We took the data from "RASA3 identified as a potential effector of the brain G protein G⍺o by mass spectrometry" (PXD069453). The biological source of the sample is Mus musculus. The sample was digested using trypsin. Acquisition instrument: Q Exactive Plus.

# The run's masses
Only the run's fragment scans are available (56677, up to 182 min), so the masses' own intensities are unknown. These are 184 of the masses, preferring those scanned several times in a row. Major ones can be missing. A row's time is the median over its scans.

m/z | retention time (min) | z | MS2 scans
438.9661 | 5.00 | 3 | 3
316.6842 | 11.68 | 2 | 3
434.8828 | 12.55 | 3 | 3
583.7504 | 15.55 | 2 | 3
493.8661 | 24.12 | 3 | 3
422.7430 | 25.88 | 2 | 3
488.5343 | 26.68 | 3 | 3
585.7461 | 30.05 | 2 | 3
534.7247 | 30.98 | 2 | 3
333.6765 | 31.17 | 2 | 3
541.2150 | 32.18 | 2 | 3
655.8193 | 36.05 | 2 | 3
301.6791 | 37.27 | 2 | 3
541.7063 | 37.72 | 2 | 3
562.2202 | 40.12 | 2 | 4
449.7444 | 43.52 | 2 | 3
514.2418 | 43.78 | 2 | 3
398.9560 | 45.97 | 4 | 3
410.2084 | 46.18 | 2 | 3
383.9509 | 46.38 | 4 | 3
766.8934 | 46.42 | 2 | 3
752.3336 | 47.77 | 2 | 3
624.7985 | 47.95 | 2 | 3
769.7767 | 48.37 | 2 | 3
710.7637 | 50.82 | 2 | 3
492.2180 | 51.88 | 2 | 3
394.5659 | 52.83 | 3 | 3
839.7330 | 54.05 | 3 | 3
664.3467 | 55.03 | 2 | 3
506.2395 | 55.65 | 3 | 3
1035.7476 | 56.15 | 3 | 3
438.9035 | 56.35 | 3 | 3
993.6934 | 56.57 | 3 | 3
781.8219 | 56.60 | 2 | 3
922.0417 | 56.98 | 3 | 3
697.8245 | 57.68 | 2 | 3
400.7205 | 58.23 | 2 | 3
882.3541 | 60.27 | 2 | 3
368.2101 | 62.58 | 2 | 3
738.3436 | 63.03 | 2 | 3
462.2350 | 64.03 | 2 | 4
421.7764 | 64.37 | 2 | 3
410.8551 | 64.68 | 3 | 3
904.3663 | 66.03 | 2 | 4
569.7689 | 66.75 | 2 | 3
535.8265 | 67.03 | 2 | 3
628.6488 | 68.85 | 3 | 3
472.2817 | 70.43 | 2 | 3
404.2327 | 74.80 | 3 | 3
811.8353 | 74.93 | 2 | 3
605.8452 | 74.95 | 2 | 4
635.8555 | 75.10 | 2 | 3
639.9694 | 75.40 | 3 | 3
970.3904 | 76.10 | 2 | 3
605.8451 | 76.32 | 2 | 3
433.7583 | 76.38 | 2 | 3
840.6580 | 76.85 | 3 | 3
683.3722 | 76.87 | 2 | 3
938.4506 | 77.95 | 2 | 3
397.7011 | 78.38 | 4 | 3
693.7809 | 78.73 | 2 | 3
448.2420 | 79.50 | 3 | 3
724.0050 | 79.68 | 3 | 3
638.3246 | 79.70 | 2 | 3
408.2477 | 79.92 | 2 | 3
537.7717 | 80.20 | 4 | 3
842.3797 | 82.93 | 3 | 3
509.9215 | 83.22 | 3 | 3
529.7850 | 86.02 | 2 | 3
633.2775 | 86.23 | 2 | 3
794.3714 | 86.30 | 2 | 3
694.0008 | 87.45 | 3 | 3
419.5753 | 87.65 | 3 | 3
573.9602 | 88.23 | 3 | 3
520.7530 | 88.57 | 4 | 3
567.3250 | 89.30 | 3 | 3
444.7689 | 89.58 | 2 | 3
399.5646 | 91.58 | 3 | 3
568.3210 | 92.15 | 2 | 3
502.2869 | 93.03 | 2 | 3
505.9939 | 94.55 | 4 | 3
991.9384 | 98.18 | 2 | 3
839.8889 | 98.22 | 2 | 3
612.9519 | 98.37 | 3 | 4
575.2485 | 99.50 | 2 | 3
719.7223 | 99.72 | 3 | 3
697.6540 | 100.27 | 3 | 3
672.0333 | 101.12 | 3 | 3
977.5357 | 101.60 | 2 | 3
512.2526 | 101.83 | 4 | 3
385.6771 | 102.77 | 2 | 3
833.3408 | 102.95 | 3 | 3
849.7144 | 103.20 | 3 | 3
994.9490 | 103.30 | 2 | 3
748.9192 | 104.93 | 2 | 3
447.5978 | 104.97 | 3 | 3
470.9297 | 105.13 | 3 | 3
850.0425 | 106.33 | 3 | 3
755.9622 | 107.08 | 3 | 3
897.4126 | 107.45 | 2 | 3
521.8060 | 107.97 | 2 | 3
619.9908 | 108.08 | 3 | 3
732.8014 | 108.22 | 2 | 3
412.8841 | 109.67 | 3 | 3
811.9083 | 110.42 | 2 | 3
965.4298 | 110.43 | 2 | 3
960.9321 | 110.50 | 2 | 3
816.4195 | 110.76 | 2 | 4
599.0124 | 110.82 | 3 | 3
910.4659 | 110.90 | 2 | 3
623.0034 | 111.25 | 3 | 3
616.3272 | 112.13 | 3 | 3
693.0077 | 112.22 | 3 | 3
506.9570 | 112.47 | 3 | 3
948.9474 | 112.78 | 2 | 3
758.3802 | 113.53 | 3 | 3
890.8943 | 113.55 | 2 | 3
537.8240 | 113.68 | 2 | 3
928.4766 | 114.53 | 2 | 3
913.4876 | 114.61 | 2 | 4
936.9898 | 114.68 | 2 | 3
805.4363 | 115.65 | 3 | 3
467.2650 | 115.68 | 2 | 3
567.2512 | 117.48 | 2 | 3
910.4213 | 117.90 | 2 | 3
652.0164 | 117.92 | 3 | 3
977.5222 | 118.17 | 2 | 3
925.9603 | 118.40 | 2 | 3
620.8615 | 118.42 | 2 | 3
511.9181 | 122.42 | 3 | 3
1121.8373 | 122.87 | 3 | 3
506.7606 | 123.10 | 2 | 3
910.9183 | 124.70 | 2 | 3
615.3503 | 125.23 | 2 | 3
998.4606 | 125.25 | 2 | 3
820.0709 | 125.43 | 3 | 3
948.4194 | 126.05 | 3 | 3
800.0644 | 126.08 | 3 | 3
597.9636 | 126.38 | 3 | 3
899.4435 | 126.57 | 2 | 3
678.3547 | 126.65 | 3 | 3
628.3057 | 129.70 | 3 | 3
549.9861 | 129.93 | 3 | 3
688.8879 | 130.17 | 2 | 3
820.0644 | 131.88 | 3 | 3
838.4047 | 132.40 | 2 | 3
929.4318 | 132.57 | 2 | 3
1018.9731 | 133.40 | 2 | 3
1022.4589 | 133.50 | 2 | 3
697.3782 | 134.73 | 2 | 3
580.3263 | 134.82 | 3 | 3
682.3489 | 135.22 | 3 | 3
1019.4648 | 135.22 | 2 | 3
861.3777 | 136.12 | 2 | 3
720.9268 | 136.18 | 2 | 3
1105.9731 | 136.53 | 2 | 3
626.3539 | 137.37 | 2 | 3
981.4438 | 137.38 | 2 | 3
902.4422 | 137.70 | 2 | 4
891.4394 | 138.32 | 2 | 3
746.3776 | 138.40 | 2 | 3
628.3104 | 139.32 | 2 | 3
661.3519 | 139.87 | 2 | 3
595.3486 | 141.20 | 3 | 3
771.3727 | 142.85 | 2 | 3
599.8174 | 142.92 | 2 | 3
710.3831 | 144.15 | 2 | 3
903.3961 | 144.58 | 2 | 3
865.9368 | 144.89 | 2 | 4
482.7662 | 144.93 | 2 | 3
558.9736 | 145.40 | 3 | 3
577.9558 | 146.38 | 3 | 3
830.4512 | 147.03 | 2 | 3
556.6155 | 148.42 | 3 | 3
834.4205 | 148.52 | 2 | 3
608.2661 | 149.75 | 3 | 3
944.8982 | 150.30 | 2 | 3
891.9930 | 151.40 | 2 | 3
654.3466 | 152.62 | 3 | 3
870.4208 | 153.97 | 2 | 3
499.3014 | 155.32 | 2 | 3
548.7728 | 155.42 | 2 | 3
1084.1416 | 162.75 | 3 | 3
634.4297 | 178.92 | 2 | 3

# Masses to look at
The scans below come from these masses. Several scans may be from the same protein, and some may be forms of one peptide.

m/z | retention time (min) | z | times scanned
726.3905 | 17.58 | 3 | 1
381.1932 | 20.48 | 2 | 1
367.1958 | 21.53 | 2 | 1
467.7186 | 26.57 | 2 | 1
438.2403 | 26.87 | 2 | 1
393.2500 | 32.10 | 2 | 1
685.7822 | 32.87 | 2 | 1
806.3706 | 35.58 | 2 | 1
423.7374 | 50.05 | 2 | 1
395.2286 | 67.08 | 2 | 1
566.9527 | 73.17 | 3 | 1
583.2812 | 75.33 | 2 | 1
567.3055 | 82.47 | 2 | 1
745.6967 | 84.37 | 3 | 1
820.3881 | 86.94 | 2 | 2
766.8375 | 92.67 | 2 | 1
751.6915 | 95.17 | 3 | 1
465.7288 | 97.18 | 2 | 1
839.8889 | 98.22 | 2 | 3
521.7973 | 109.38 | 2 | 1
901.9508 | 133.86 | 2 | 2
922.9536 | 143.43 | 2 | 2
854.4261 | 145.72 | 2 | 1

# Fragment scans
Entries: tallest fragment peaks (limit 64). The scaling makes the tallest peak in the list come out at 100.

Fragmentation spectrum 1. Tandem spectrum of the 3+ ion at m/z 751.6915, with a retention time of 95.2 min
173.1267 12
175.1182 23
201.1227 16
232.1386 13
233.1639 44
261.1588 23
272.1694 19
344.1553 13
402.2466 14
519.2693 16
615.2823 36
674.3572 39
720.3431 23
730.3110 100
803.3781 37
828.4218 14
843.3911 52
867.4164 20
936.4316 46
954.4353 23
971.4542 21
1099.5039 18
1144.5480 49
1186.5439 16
Proposed sequence: [Delta:H(2)C(2)]-NLHQSNFSLSGAQIDDNNPR
Probability correct: 80%
Identified fragments:
  730.3110 y_6
  843.3911 y_7
  936.4316 b_8-H2O
  615.2823 y_5
  175.1182 y_1
  720.3431 b_6
  954.4353 b_8
  971.4542 y_8
  867.4164 b_7
  272.1694 y_2
  1099.5039 y_10
  1186.5439 y_11
  201.1227 internal SL
  519.2693 b_4
  344.1553 internal SGAQ
  173.1267 internal SL-CO

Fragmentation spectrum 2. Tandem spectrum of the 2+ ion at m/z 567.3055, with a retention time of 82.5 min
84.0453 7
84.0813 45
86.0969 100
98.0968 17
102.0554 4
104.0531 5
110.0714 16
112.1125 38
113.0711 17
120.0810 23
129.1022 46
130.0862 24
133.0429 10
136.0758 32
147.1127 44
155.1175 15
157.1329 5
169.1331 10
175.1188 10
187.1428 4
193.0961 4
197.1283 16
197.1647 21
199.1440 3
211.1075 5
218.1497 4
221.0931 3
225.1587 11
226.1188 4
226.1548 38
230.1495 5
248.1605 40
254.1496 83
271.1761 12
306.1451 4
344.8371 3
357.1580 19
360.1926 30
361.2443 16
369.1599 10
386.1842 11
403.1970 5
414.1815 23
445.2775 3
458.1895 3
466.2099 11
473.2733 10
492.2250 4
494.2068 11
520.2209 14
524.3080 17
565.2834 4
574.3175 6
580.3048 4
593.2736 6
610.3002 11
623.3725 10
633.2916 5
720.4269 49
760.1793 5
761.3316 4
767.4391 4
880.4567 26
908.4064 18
Proposed sequence: [Delta:H(2)C(2)]-INC[Carbamidomethyl]PVYITK
Probability correct: 90%
Identified fragments:
  86.0969 immonium L/I
  254.1496 b_2
  720.4269 y_6
  129.1022 y_1-H2O
  84.0813 immonium K-NH3
  147.1127 y_1
  248.1605 y_2
  112.1125 a_1
  226.1548 a_2
  136.0758 immonium Y
  360.1926 internal PVY
  880.4567 y_7
  130.0862 y_1-NH3
  414.1815 b_3
  357.1580 internal C[Carbamidomethyl]PV
  524.3080 y_4
  197.1283 internal PV
  361.2443 y_3
  520.2209 internal C[Carbamidomethyl]PVY
  494.2068 b_4-NH3
  610.3002 b_5
  386.1842 a_3
  623.3725 y_5
  133.0429 immonium C(cam)
  473.2733 internal PVYI
  169.1331 internal PV-CO
  593.2736 b_5-NH3
  230.1495 y_2-H2O

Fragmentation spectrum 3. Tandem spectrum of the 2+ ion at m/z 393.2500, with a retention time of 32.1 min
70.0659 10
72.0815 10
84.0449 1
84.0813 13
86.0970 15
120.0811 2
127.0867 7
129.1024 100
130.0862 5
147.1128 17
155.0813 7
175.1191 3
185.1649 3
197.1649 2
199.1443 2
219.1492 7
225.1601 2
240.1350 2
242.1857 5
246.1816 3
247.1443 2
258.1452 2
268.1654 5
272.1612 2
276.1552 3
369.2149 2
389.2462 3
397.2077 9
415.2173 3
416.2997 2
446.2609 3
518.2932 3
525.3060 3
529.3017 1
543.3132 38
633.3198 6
Proposed sequence: LKPGLEK via the M+1 peak
Probability correct: 90%
Identified fragments:
  129.1024 y_1-H2O
  543.3132 y_5
  147.1128 y_1
  86.0970 immonium L/I
  84.0813 immonium K-NH3
  70.0659 immonium P
  397.2077 internal PGLE
  268.1654 internal PGL
  242.1857 b_2
  130.0862 y_1-NH3
  276.1552 y_2
  525.3060 y_5-H2O
  446.2609 y_4
  225.1601 b_2-NH3
  258.1452 y_2-H2O
  272.1612 y_5^2
  84.0449 immonium E-H2O

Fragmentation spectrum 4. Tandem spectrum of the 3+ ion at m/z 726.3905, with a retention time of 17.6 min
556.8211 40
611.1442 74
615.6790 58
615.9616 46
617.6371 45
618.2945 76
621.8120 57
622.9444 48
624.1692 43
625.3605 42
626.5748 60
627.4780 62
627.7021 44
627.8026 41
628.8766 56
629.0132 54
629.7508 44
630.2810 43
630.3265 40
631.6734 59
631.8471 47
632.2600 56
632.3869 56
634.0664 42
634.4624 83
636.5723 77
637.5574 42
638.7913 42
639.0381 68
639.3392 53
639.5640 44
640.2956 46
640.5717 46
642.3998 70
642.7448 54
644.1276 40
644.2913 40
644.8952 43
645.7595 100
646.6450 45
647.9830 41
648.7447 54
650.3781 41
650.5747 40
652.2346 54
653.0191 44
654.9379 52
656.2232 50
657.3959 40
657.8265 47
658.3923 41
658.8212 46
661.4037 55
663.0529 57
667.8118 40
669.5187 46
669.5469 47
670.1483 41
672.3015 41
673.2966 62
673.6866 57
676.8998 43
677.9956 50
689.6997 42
Proposed sequence: unidentified

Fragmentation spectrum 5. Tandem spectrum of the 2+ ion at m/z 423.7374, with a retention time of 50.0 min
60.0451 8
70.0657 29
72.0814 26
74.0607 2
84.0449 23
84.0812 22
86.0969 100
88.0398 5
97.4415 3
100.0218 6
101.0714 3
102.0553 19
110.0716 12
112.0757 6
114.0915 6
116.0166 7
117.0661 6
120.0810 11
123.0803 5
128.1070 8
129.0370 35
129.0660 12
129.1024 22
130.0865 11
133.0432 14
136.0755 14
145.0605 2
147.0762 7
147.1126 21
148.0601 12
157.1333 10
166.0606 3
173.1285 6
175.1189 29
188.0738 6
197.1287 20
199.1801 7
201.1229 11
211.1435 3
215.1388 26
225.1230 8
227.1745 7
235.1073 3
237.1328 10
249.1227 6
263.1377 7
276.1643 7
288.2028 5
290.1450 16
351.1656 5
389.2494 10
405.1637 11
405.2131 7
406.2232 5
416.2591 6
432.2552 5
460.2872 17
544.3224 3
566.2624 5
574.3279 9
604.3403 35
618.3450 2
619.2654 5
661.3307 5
Proposed sequence: EIGSALTR
Probability correct: 99%
Identified fragments:
  86.0969 immonium L/I
  604.3403 y_6
  175.1189 y_1
  215.1388 a_2
  84.0449 immonium E-H2O
  102.0553 a_1
  460.2872 y_4
  389.2494 y_3
  60.0451 immonium S
  225.1230 b_2-H2O
  276.1643 y_2
  74.0607 immonium T

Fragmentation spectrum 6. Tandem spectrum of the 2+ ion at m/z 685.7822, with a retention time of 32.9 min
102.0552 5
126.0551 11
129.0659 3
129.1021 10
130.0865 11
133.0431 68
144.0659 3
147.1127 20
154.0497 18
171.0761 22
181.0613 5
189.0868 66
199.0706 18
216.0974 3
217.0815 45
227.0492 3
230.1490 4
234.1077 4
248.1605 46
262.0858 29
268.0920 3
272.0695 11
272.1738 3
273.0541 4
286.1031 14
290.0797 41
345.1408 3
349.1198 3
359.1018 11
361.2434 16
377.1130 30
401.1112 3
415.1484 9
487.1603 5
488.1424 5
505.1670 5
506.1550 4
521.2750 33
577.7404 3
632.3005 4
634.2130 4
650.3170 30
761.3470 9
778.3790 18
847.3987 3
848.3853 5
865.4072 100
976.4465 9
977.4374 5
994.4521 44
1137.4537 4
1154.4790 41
Proposed sequence: SEC[Carbamidomethyl]ESQEC[Carbamidomethyl]ITK
Probability correct: 99%
Identified fragments:
  865.4072 y_7
  133.0431 immonium C(cam)
  189.0868 a_2
  248.1605 y_2
  217.0815 b_2
  994.4521 y_8
  290.0797 internal EC[Carbamidomethyl]
  1154.4790 y_9
  521.2750 y_4
  377.1130 b_3
  650.3170 y_5
  262.0858 internal EC[Carbamidomethyl]-CO
  147.1127 y_1
  778.3790 y_6
  199.0706 b_2-H2O
  361.2434 y_3
  272.0695 internal EC[Carbamidomethyl]-H2O
  130.0865 y_1-NH3
  359.1018 b_3-H2O
  129.1021 y_1-H2O
  976.4465 y_8-H2O
  761.3470 y_6-NH3
  488.1424 b_4-H2O
  505.1670 internal C[Carbamidomethyl]ESQ
  848.3853 y_7-NH3
  102.0552 immonium E
  632.3005 y_5-H2O
  506.1550 b_4
  230.1490 y_2-H2O
  1137.4537 y_9-NH3
  847.3987 y_7-H2O
  216.0974 internal SQ
  577.7404 y_9^2
  349.1198 a_3
  345.1408 internal ESQ

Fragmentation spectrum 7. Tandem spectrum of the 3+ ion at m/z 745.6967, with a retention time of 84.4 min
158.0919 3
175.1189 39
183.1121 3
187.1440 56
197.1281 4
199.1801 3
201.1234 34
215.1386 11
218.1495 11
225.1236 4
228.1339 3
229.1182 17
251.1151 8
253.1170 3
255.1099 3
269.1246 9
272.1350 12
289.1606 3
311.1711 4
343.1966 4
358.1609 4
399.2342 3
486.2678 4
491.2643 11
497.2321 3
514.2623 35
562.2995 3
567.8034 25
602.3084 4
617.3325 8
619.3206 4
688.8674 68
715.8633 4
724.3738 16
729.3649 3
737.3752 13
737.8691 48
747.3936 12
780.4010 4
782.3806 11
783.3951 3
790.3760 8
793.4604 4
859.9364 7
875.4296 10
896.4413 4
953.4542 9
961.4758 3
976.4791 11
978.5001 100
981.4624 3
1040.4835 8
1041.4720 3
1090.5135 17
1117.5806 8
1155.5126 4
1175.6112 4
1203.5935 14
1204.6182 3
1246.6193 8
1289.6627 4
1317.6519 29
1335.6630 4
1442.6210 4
Proposed sequence: TLQITHVSEADSGNYQC[Carbamidomethyl]IAK
Probability correct: 99%
Identified fragments:
  187.1440 a_2
  201.1234 y_2-NH3
  491.2643 y_4
  218.1495 y_2
  782.3806 y_6
  215.1386 b_2
  953.4542 y_8
  1040.4835 y_9
  197.1281 b_2-H2O
  619.3206 y_5
  896.4413 y_7
  1442.6210 y_13
  343.1966 b_3
  793.4604 b_7
  1155.5126 y_10

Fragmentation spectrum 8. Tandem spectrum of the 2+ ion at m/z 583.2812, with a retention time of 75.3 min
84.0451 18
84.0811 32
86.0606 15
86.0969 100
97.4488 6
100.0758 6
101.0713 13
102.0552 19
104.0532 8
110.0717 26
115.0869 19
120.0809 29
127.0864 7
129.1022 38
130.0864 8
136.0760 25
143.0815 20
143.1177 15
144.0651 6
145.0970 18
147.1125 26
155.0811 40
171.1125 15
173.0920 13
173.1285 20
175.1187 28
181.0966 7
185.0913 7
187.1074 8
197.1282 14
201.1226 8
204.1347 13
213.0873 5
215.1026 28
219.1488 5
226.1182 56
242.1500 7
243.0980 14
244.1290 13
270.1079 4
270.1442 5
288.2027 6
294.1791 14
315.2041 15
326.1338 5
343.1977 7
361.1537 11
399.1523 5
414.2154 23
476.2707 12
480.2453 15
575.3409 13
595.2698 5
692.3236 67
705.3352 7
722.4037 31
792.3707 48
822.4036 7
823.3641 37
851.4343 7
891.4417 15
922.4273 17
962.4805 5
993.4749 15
Proposed sequence: ATAVMPDGQ[Deamidated]FK
Probability correct: 98%
Identified fragments:
  692.3236 y_6
  226.1182 b_3-H2O
  155.0811 b_2-H2O
  129.1022 y_1-H2O
  823.3641 y_7
  84.0811 immonium K-NH3
  120.0809 immonium F
  147.1125 y_1
  145.0970 a_2
  922.4273 y_8
  480.2453 y_4
  993.4749 y_9
  315.2041 a_4
  294.1791 y_2
  244.1290 b_3
  173.0920 b_2
  104.0532 immonium M
  130.0864 y_1-NH3
  343.1977 b_4
  595.2698 y_5
  399.1523 internal PDGQ[Deamidated]
  270.1079 internal PDG

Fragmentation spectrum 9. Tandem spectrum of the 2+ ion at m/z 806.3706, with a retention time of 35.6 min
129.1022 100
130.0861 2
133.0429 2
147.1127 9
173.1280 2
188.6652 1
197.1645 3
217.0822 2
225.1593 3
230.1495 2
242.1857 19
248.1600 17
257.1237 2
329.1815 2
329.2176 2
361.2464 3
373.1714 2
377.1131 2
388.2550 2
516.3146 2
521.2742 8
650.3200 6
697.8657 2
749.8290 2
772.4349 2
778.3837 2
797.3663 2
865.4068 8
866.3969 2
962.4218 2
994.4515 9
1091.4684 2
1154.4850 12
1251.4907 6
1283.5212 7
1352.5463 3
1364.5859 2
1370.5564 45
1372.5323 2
Relative to scan 6, this peptide measures about 241.18 Da heavier. Shared peaks include that scan's y_2, y_3, y_4, y_5, y_6, y_7, y_8 and y_9.
Proposed sequence: LKSEC[Carbamidomethyl]ESQEC[Carbamidomethyl]ITK
Probability correct: 99%
Identified fragments:
  129.1022 y_1-H2O
  1370.5564 y_11
  242.1857 b_2
  248.1600 y_2
  1154.4850 y_9
  994.4515 y_8
  147.1127 y_1
  521.2742 y_4
  865.4068 y_7
  1283.5212 y_10
  650.3200 y_5
  1251.4907 b_10
  225.1593 b_2-NH3
  1352.5463 y_11-H2O
  361.2464 y_3
  749.8290 y_12^2
  230.1495 y_2-H2O
  130.0861 y_1-NH3
  329.2176 b_3
  377.1131 internal SEC[Carbamidomethyl]
  133.0429 immonium C(cam)
  778.3837 y_6
  1364.5859 b_11
  1091.4684 b_9
  217.0822 internal SE
  797.3663 precursor-H2O^2
  962.4218 b_8

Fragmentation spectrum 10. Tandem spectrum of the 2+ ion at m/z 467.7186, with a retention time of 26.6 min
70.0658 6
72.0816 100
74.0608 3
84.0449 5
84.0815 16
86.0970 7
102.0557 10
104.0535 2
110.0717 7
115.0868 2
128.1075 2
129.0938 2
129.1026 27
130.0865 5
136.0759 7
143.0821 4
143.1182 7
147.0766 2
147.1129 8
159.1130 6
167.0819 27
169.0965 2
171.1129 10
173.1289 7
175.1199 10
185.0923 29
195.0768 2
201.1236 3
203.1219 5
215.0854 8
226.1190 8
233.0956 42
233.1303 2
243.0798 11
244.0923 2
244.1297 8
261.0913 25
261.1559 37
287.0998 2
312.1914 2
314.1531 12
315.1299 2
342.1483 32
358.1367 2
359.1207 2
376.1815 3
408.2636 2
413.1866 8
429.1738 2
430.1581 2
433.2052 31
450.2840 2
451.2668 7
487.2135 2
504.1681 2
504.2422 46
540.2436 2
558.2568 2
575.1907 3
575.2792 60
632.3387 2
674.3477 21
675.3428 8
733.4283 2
Proposed sequence: EMVAAGDNK
Probability correct: 99%
Identified fragments:
  72.0816 immonium V
  575.2792 y_6
  504.2422 y_5
  233.0956 a_2
  261.1559 y_2
  342.1483 b_3-H2O
  433.2052 y_4
  129.1026 y_1-H2O
  261.0913 b_2
  674.3477 y_7
  84.0815 immonium K-NH3
  243.0798 b_2-H2O
  171.1129 internal VA
  102.0557 a_1
  147.1129 y_1
  413.1866 b_4-H2O
  244.1297 y_2-NH3
  143.1182 internal VA-CO
  130.0865 y_1-NH3
  84.0449 immonium E-H2O
  143.0821 internal AA
  376.1815 y_3
  244.0923 internal AGD
  358.1367 internal AGDN
  104.0535 immonium M
  487.2135 y_5-NH3
  315.1299 internal AAGD
  115.0868 internal AA-CO
  558.2568 y_6-NH3
  287.0998 internal GDN

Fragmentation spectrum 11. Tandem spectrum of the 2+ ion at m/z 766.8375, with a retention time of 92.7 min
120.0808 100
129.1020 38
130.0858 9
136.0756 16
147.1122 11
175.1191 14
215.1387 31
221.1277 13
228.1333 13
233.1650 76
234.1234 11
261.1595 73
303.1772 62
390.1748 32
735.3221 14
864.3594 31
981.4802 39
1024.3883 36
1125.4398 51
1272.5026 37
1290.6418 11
Proposed sequence: FLFTC[Carbamidomethyl]ETESDQR
Probability correct: 99%
Identified fragments:
  120.0808 immonium F
  233.1650 a_2
  261.1595 b_2
  303.1772 y_2
  1125.4398 y_9
  1272.5026 y_10
  1024.3883 y_8
  864.3594 y_7
  175.1191 y_1
  735.3221 y_6

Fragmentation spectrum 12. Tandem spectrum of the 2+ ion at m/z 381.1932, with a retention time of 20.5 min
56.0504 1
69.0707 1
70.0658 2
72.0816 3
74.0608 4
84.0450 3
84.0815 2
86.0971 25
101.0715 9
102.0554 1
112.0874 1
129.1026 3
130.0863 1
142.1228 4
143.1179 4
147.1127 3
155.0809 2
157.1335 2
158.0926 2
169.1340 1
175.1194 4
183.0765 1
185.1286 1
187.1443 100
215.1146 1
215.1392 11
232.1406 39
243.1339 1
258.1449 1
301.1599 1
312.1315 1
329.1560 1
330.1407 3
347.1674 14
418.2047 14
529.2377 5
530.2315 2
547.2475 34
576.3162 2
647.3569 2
Proposed sequence: TIEAN[Deamidated]GR
Probability correct: 99%
Identified fragments:
  187.1443 a_2
  232.1406 y_2
  547.2475 y_5
  86.0971 immonium L/I
  418.2047 y_4
  347.1674 y_3
  215.1392 b_2
  529.2377 y_5-H2O
  74.0608 a_1
  175.1194 y_1
  330.1407 y_3-NH3
  84.0450 immonium E-H2O
  158.0926 y_1-NH3
  243.1339 internal IE
  102.0554 immonium E
  215.1146 y_2-NH3
  329.1560 y_3-H2O
  112.0874 immonium R-NH3

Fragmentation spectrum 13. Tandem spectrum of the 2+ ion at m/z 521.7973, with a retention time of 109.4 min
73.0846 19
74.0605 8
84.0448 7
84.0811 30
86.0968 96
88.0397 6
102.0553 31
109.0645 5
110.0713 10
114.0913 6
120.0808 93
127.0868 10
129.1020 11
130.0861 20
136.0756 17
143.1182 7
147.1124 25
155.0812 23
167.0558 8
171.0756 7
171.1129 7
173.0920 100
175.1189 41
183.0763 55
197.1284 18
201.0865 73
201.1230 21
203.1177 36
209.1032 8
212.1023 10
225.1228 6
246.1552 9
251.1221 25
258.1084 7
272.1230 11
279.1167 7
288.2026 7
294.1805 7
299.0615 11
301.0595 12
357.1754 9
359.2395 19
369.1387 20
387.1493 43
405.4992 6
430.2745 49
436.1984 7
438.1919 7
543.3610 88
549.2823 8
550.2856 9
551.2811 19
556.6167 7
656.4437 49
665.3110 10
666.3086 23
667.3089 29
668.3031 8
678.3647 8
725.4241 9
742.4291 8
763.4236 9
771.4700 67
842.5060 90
Proposed sequence: [Acetyl]-SAADIIALAR
Probability correct: 85%
Identified fragments:
  173.0920 a_2
  86.0968 immonium L/I
  842.5060 y_8
  543.3610 y_5
  201.0865 b_2
  771.4700 y_7
  183.0763 b_2-H2O
  430.2745 y_4
  656.4437 y_6
  387.1493 b_4
  175.1189 y_1
  102.0553 a_1
  369.1387 b_4-H2O
  359.2395 y_3
  272.1230 b_3
  246.1552 y_2
  258.1084 internal AAD
  88.0397 immonium D

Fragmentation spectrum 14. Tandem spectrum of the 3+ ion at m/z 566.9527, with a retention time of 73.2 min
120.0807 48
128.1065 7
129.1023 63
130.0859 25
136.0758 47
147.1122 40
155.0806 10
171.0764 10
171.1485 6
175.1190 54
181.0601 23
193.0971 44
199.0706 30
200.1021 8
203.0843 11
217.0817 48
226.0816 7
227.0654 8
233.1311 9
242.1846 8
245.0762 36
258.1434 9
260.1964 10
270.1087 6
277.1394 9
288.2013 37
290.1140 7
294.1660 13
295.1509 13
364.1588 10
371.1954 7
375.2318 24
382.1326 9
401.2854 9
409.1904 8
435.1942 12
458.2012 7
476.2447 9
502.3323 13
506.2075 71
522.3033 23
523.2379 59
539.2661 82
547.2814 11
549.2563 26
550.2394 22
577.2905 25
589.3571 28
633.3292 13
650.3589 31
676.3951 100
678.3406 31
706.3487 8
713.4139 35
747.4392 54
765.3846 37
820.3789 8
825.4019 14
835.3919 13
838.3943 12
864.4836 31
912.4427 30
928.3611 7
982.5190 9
Proposed sequence: KVYEGGSNVDQFVTR
Probability correct: 99%
Identified fragments:
  175.1190 y_1
  120.0807 immonium F
  136.0758 immonium Y
  765.3846 y_6
  650.3589 y_5
  577.2905 b_5
  375.2318 y_3
  522.3033 y_4
  633.3292 y_5-NH3
  835.3919 b_8
  476.2447 internal QFVT
  409.1904 b_8-H2O^2

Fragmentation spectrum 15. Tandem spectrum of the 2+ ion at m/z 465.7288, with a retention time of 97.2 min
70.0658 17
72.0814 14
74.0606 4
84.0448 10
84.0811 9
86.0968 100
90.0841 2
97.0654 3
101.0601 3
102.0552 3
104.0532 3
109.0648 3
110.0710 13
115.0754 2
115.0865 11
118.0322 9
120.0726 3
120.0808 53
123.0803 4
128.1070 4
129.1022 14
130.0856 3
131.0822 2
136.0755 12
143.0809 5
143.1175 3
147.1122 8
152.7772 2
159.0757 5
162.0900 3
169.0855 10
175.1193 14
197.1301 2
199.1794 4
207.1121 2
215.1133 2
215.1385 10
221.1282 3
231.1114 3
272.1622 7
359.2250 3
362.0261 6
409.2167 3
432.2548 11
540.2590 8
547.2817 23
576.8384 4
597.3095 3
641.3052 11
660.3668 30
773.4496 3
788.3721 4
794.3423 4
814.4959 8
Proposed sequence: AAFTMFSR
Probability correct: 99%
Identified fragments:
  120.0808 immonium F
  175.1193 y_1
  641.3052 y_5
  115.0865 a_2
  540.2590 y_4
  143.0809 b_2
  74.0606 immonium T
  788.3721 y_6
  409.2167 y_3
  104.0532 immonium M

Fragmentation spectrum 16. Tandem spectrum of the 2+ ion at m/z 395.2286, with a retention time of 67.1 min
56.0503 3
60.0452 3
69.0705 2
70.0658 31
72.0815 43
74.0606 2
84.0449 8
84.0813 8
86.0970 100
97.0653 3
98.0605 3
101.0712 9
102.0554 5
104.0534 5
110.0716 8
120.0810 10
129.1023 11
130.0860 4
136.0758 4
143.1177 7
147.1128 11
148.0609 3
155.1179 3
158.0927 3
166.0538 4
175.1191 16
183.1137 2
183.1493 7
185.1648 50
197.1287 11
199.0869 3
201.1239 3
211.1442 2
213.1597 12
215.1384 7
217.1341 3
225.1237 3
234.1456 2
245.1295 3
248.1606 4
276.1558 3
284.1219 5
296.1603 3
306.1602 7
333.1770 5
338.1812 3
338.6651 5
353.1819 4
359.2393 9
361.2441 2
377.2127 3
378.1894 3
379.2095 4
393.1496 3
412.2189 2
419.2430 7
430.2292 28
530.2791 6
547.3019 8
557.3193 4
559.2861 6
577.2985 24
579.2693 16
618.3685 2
Proposed sequence: VIFPGEK
Probability correct: 99%
Identified fragments:
  86.0970 immonium L/I
  185.1648 a_2
  72.0815 immonium V
  70.0658 immonium P
  430.2292 y_4
  577.2985 y_5
  213.1597 b_2
  129.1023 y_1-H2O
  147.1128 y_1
  120.0810 immonium F
  84.0813 immonium K-NH3
  84.0449 immonium E-H2O
  559.2861 y_5-H2O
  102.0554 immonium E
  284.1219 internal PGE
  333.1770 y_3
  130.0860 y_1-NH3
  276.1558 y_2
  217.1341 internal FP-CO
  245.1295 internal FP
  412.2189 y_4-H2O

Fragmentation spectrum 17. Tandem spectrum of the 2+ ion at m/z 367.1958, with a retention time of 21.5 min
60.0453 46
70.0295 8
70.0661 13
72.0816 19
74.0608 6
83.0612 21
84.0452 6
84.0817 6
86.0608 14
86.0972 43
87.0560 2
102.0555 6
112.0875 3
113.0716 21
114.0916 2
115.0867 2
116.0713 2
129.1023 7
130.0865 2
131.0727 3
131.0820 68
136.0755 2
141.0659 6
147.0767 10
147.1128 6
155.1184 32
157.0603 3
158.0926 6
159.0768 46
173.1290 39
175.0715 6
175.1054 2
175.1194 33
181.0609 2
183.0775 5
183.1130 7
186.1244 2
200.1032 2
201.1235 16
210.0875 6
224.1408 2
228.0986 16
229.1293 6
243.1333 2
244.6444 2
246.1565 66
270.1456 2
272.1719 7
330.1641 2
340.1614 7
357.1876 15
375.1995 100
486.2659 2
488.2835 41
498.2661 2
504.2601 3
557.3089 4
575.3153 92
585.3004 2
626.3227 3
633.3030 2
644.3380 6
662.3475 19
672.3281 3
Proposed sequence: ASSIEAR
Probability correct: 99%
Identified fragments:
  375.1995 y_3
  575.3153 y_5
  131.0820 a_2
  246.1565 y_2
  60.0453 immonium S
  159.0768 b_2
  86.0972 immonium L/I
  488.2835 y_4
  173.1290 internal SI-CO
  175.1194 y_1
  662.3475 y_6
  201.1235 internal SI
  228.0986 b_3-H2O
  357.1876 y_3-H2O
  147.0767 internal SS-CO
  183.1130 internal SI-H2O
  102.0555 immonium E
  175.0715 internal SS
  158.0926 y_1-NH3
  644.3380 y_6-H2O
  84.0452 immonium E-H2O
  229.1293 y_2-NH3
  141.0659 b_2-H2O
  557.3089 y_5-H2O
  157.0603 internal SS-H2O
  112.0875 immonium R-NH3
  244.6444 y_4^2
  330.1641 internal SIE
  243.1333 internal IE

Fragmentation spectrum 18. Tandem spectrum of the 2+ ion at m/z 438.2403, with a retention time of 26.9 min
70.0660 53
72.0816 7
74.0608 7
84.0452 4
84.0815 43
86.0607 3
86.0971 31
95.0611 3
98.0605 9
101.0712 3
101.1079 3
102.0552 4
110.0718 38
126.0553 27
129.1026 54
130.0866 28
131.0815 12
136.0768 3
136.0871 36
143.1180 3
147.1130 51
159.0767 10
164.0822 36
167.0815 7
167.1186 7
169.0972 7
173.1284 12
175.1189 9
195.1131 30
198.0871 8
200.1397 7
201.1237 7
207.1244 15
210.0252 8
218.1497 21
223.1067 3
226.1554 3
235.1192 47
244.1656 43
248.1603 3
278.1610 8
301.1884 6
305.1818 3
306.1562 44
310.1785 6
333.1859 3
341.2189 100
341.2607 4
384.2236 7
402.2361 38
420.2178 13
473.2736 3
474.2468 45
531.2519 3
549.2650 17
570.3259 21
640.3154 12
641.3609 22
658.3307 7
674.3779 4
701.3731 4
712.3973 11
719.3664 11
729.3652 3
Proposed sequence: [Delta:H(2)C(2)]-HAAPAPSAK
Probability correct: 90%
Identified fragments:
  129.1026 y_1-H2O
  70.0660 immonium P
  147.1130 y_1
  235.1192 b_2
  474.2468 b_5
  306.1562 b_3
  84.0815 immonium K-NH3
  402.2361 y_4
  110.0718 immonium H
  136.0871 a_1
  164.0822 b_1
  130.0866 y_1-NH3
  641.3609 y_7
  570.3259 y_6
  218.1497 y_2
  207.1244 a_2
  640.3154 b_7-H2O
  131.0815 internal SA-CO
  712.3973 y_8
  159.0767 internal SA
  278.1610 a_3
  169.0972 internal AP
  658.3307 b_7
  200.1397 y_2-H2O
  201.1237 y_2-NH3
  384.2236 y_4-H2O
  701.3731 a_8
  305.1818 y_3
  101.1079 immonium K
  473.2736 y_5
  729.3652 b_8

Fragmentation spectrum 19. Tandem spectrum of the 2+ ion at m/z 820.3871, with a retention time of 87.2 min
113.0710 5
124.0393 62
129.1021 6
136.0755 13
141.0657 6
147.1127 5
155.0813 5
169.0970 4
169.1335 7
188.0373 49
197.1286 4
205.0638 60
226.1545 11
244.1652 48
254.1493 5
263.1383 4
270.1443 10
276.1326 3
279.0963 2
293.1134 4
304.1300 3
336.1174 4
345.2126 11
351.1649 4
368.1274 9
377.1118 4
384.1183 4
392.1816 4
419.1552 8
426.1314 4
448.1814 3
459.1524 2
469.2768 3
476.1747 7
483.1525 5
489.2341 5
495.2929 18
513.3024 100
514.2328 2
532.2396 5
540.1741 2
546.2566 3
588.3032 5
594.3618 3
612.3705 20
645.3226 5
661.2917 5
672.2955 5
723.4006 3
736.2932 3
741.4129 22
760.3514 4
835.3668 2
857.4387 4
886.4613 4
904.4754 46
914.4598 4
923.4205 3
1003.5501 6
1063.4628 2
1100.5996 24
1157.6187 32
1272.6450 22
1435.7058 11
Proposed sequence: GM[Oxidation]YDGPVYEVPATPK
Probability correct: 99%
Identified fragments:
  513.3024 y_5
  205.0638 b_2
  244.1652 y_2
  904.4754 y_8
  1157.6187 y_11
  1100.5996 y_10
  1272.6450 y_12
  741.4129 y_7
  612.3705 y_6
  495.2929 y_5-H2O
  136.0755 immonium Y
  226.1545 y_2-H2O
  1435.7058 y_13
  345.2126 y_3
  270.1443 internal PAT
  368.1274 b_3
  419.1552 b_4-CH4SO
  169.1335 internal PV-CO
  476.1747 b_5-CH4SO
  129.1021 y_1-H2O
  141.0657 b_2-CH4SO
  1003.5501 y_9
  588.3032 internal PVYEV
  483.1525 b_4
  489.2341 internal PVYE
  672.2955 b_7-CH4SO
  254.1493 internal GPV
  155.0813 internal GP
  147.1127 y_1
  336.1174 internal YDG
  263.1383 internal VY
  293.1134 internal YE
  392.1816 internal VYE
  169.0970 internal PA
  197.1286 internal PV
  886.4613 y_8-H2O
  426.1314 internal M[Oxidation]YD
  723.4006 y_7-H2O
  304.1300 b_3-CH4SO
  594.3618 y_6-H2O
  736.2932 b_7
  279.0963 internal YD
  540.1741 b_5

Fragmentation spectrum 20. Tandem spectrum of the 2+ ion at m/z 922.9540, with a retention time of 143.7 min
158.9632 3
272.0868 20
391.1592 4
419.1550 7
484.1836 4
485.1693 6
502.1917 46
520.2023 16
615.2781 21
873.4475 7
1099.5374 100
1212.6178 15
Proposed sequence: [Acetyl]-DNFTLIPEGVNGIEER
Probability correct: 40%
Identified fragments:
  1099.5374 y_10
  502.1917 b_4-H2O
  615.2781 b_5-H2O
  272.0868 b_2
  520.2023 b_4
  1212.6178 y_11
  873.4475 y_8
  419.1550 b_3
  391.1592 a_3

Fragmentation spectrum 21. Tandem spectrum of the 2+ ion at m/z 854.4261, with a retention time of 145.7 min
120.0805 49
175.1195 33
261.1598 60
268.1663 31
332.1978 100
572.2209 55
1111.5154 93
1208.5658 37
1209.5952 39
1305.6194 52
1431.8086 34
Proposed sequence: FLAAPPN[Deamidated]GNFADAVFR
Probability correct: 60%
Not ruled out: FLAAPPNGN[Deamidated]FADAVFR, 15%
The fragments leave the site open.
Identified fragments (best match):
  332.1978 b_3
  1111.5154 y_10
  261.1598 b_2
  1305.6194 y_12
  120.0805 immonium F
  1208.5658 y_11
  175.1195 y_1

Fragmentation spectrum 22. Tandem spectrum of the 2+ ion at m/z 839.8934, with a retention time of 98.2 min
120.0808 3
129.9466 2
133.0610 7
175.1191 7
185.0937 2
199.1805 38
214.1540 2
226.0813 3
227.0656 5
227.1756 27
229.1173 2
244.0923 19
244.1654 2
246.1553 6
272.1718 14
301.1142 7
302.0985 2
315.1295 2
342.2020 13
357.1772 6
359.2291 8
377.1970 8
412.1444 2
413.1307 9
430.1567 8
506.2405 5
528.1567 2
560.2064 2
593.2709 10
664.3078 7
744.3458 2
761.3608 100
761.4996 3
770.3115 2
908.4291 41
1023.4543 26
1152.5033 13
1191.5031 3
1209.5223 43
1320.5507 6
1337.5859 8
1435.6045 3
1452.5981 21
Proposed sequence: ILDQGEDFPASEMAR
Probability correct: 99%
Identified fragments:
  761.3608 y_7
  1209.5223 y_11
  908.4291 y_8
  199.1805 a_2
  227.1756 b_2
  1023.4543 y_9
  1452.5981 y_13
  244.0923 internal DQ
  342.2020 b_3
  1152.5033 y_10
  593.2709 y_5
  1337.5859 y_12
  377.1970 y_3
  430.1567 internal DQGE
  175.1191 y_1
  301.1142 internal DQG
  664.3078 y_6
  357.1772 internal LDQ
  246.1553 y_2
  1320.5507 y_12-NH3
  506.2405 y_4
  120.0808 immonium F
  1191.5031 y_11-H2O
  302.0985 internal GED
  315.1295 internal QGE
  229.1173 internal LD

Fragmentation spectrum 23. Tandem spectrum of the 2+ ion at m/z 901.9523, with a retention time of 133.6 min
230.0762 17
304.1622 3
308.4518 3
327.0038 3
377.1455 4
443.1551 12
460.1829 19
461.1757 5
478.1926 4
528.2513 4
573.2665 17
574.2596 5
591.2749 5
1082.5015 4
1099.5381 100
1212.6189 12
Proposed sequence: DNFTLIPEGVNGIEER
Probability correct: 90%
Identified fragments:
  1099.5381 y_10
  460.1829 b_4-H2O
  573.2665 b_5-H2O
  230.0762 b_2
  1212.6189 y_11
  591.2749 b_5
  1082.5015 y_10-NH3
  478.1926 b_4
  377.1455 b_3
  304.1622 y_2

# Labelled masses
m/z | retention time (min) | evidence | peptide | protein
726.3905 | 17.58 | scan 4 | unlabelled | -
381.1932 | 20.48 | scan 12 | TIEAN[Deamidated]GR | Crmp1
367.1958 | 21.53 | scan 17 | ASSIEAR | Erp29
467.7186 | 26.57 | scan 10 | EMVAAGDNK | Gls
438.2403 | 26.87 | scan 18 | [Delta:H(2)C(2)]-HAAPAPSAK | Crmp1
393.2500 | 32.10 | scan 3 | LKPGLEK via the M+1 peak | Cnp
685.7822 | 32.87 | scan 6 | SEC[Carbamidomethyl]ESQEC[Carbamidomethyl]ITK | Lancl2
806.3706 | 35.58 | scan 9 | LKSEC[Carbamidomethyl]ESQEC[Carbamidomethyl]ITK | Lancl2
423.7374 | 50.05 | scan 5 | EIGSALTR | Mtss1
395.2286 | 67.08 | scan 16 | VIFPGEK | Ctu2
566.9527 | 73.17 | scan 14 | KVYEGGSNVDQFVTR | Necab2
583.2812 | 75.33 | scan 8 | ATAVMPDGQ[Deamidated]FK | Prdx1
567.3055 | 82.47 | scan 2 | [Delta:H(2)C(2)]-INC[Carbamidomethyl]PVYITK | Crmp1
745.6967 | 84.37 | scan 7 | TLQITHVSEADSGNYQC[Carbamidomethyl]IAK | Nrcam
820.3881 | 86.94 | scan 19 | GM[Oxidation]YDGPVYEVPATPK | Crmp1
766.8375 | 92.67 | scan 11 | FLFTC[Carbamidomethyl]ETESDQR | Adap1
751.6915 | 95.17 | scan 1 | [Delta:H(2)C(2)]-NLHQSNFSLSGAQIDDNNPR (uncertain) | Crmp1, if the peptide is right
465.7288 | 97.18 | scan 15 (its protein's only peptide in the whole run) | AAFTMFSR | Ctsa (rests on one peptide)
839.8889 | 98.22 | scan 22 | ILDQGEDFPASEMAR | Erp29
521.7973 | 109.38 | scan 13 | [Acetyl]-SAADIIALAR | Crmp1
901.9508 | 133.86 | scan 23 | DNFTLIPEGVNGIEER | Crmp1 (or a close relative)
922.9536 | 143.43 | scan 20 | [Acetyl]-DNFTLIPEGVNGIEER (only a guess) | Crmp1 (or a close relative), if the peptide is right
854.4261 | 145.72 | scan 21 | FLAAPPN[Deamidated]GNFADAVFR (uncertain) | Dnajc13, if the peptide is right

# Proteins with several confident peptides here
- Scans 2, 12, 13, 18, 19 and 23: 6 peptides of Dihydropyrimidinase-related protein 1 (Crmp1, P97427). These scans cover residues 57-63, 246-254, 259-268, 346-361 and 497-520 of its 572 residues. 1 of the peptides could also come from a close relative. Scans 1 and 20 may belong here too.
- Scans 6 and 9: 2 peptides of LanC-like protein 2 (Lancl2, Q9JJK2). These scans cover residues 165-177 of its 450 residues.
- Scans 17 and 22: 2 peptides of Endoplasmic reticulum resident protein 29 (Erp29, P57759). These scans cover residues 173-179 and 211-225 of its 262 residues.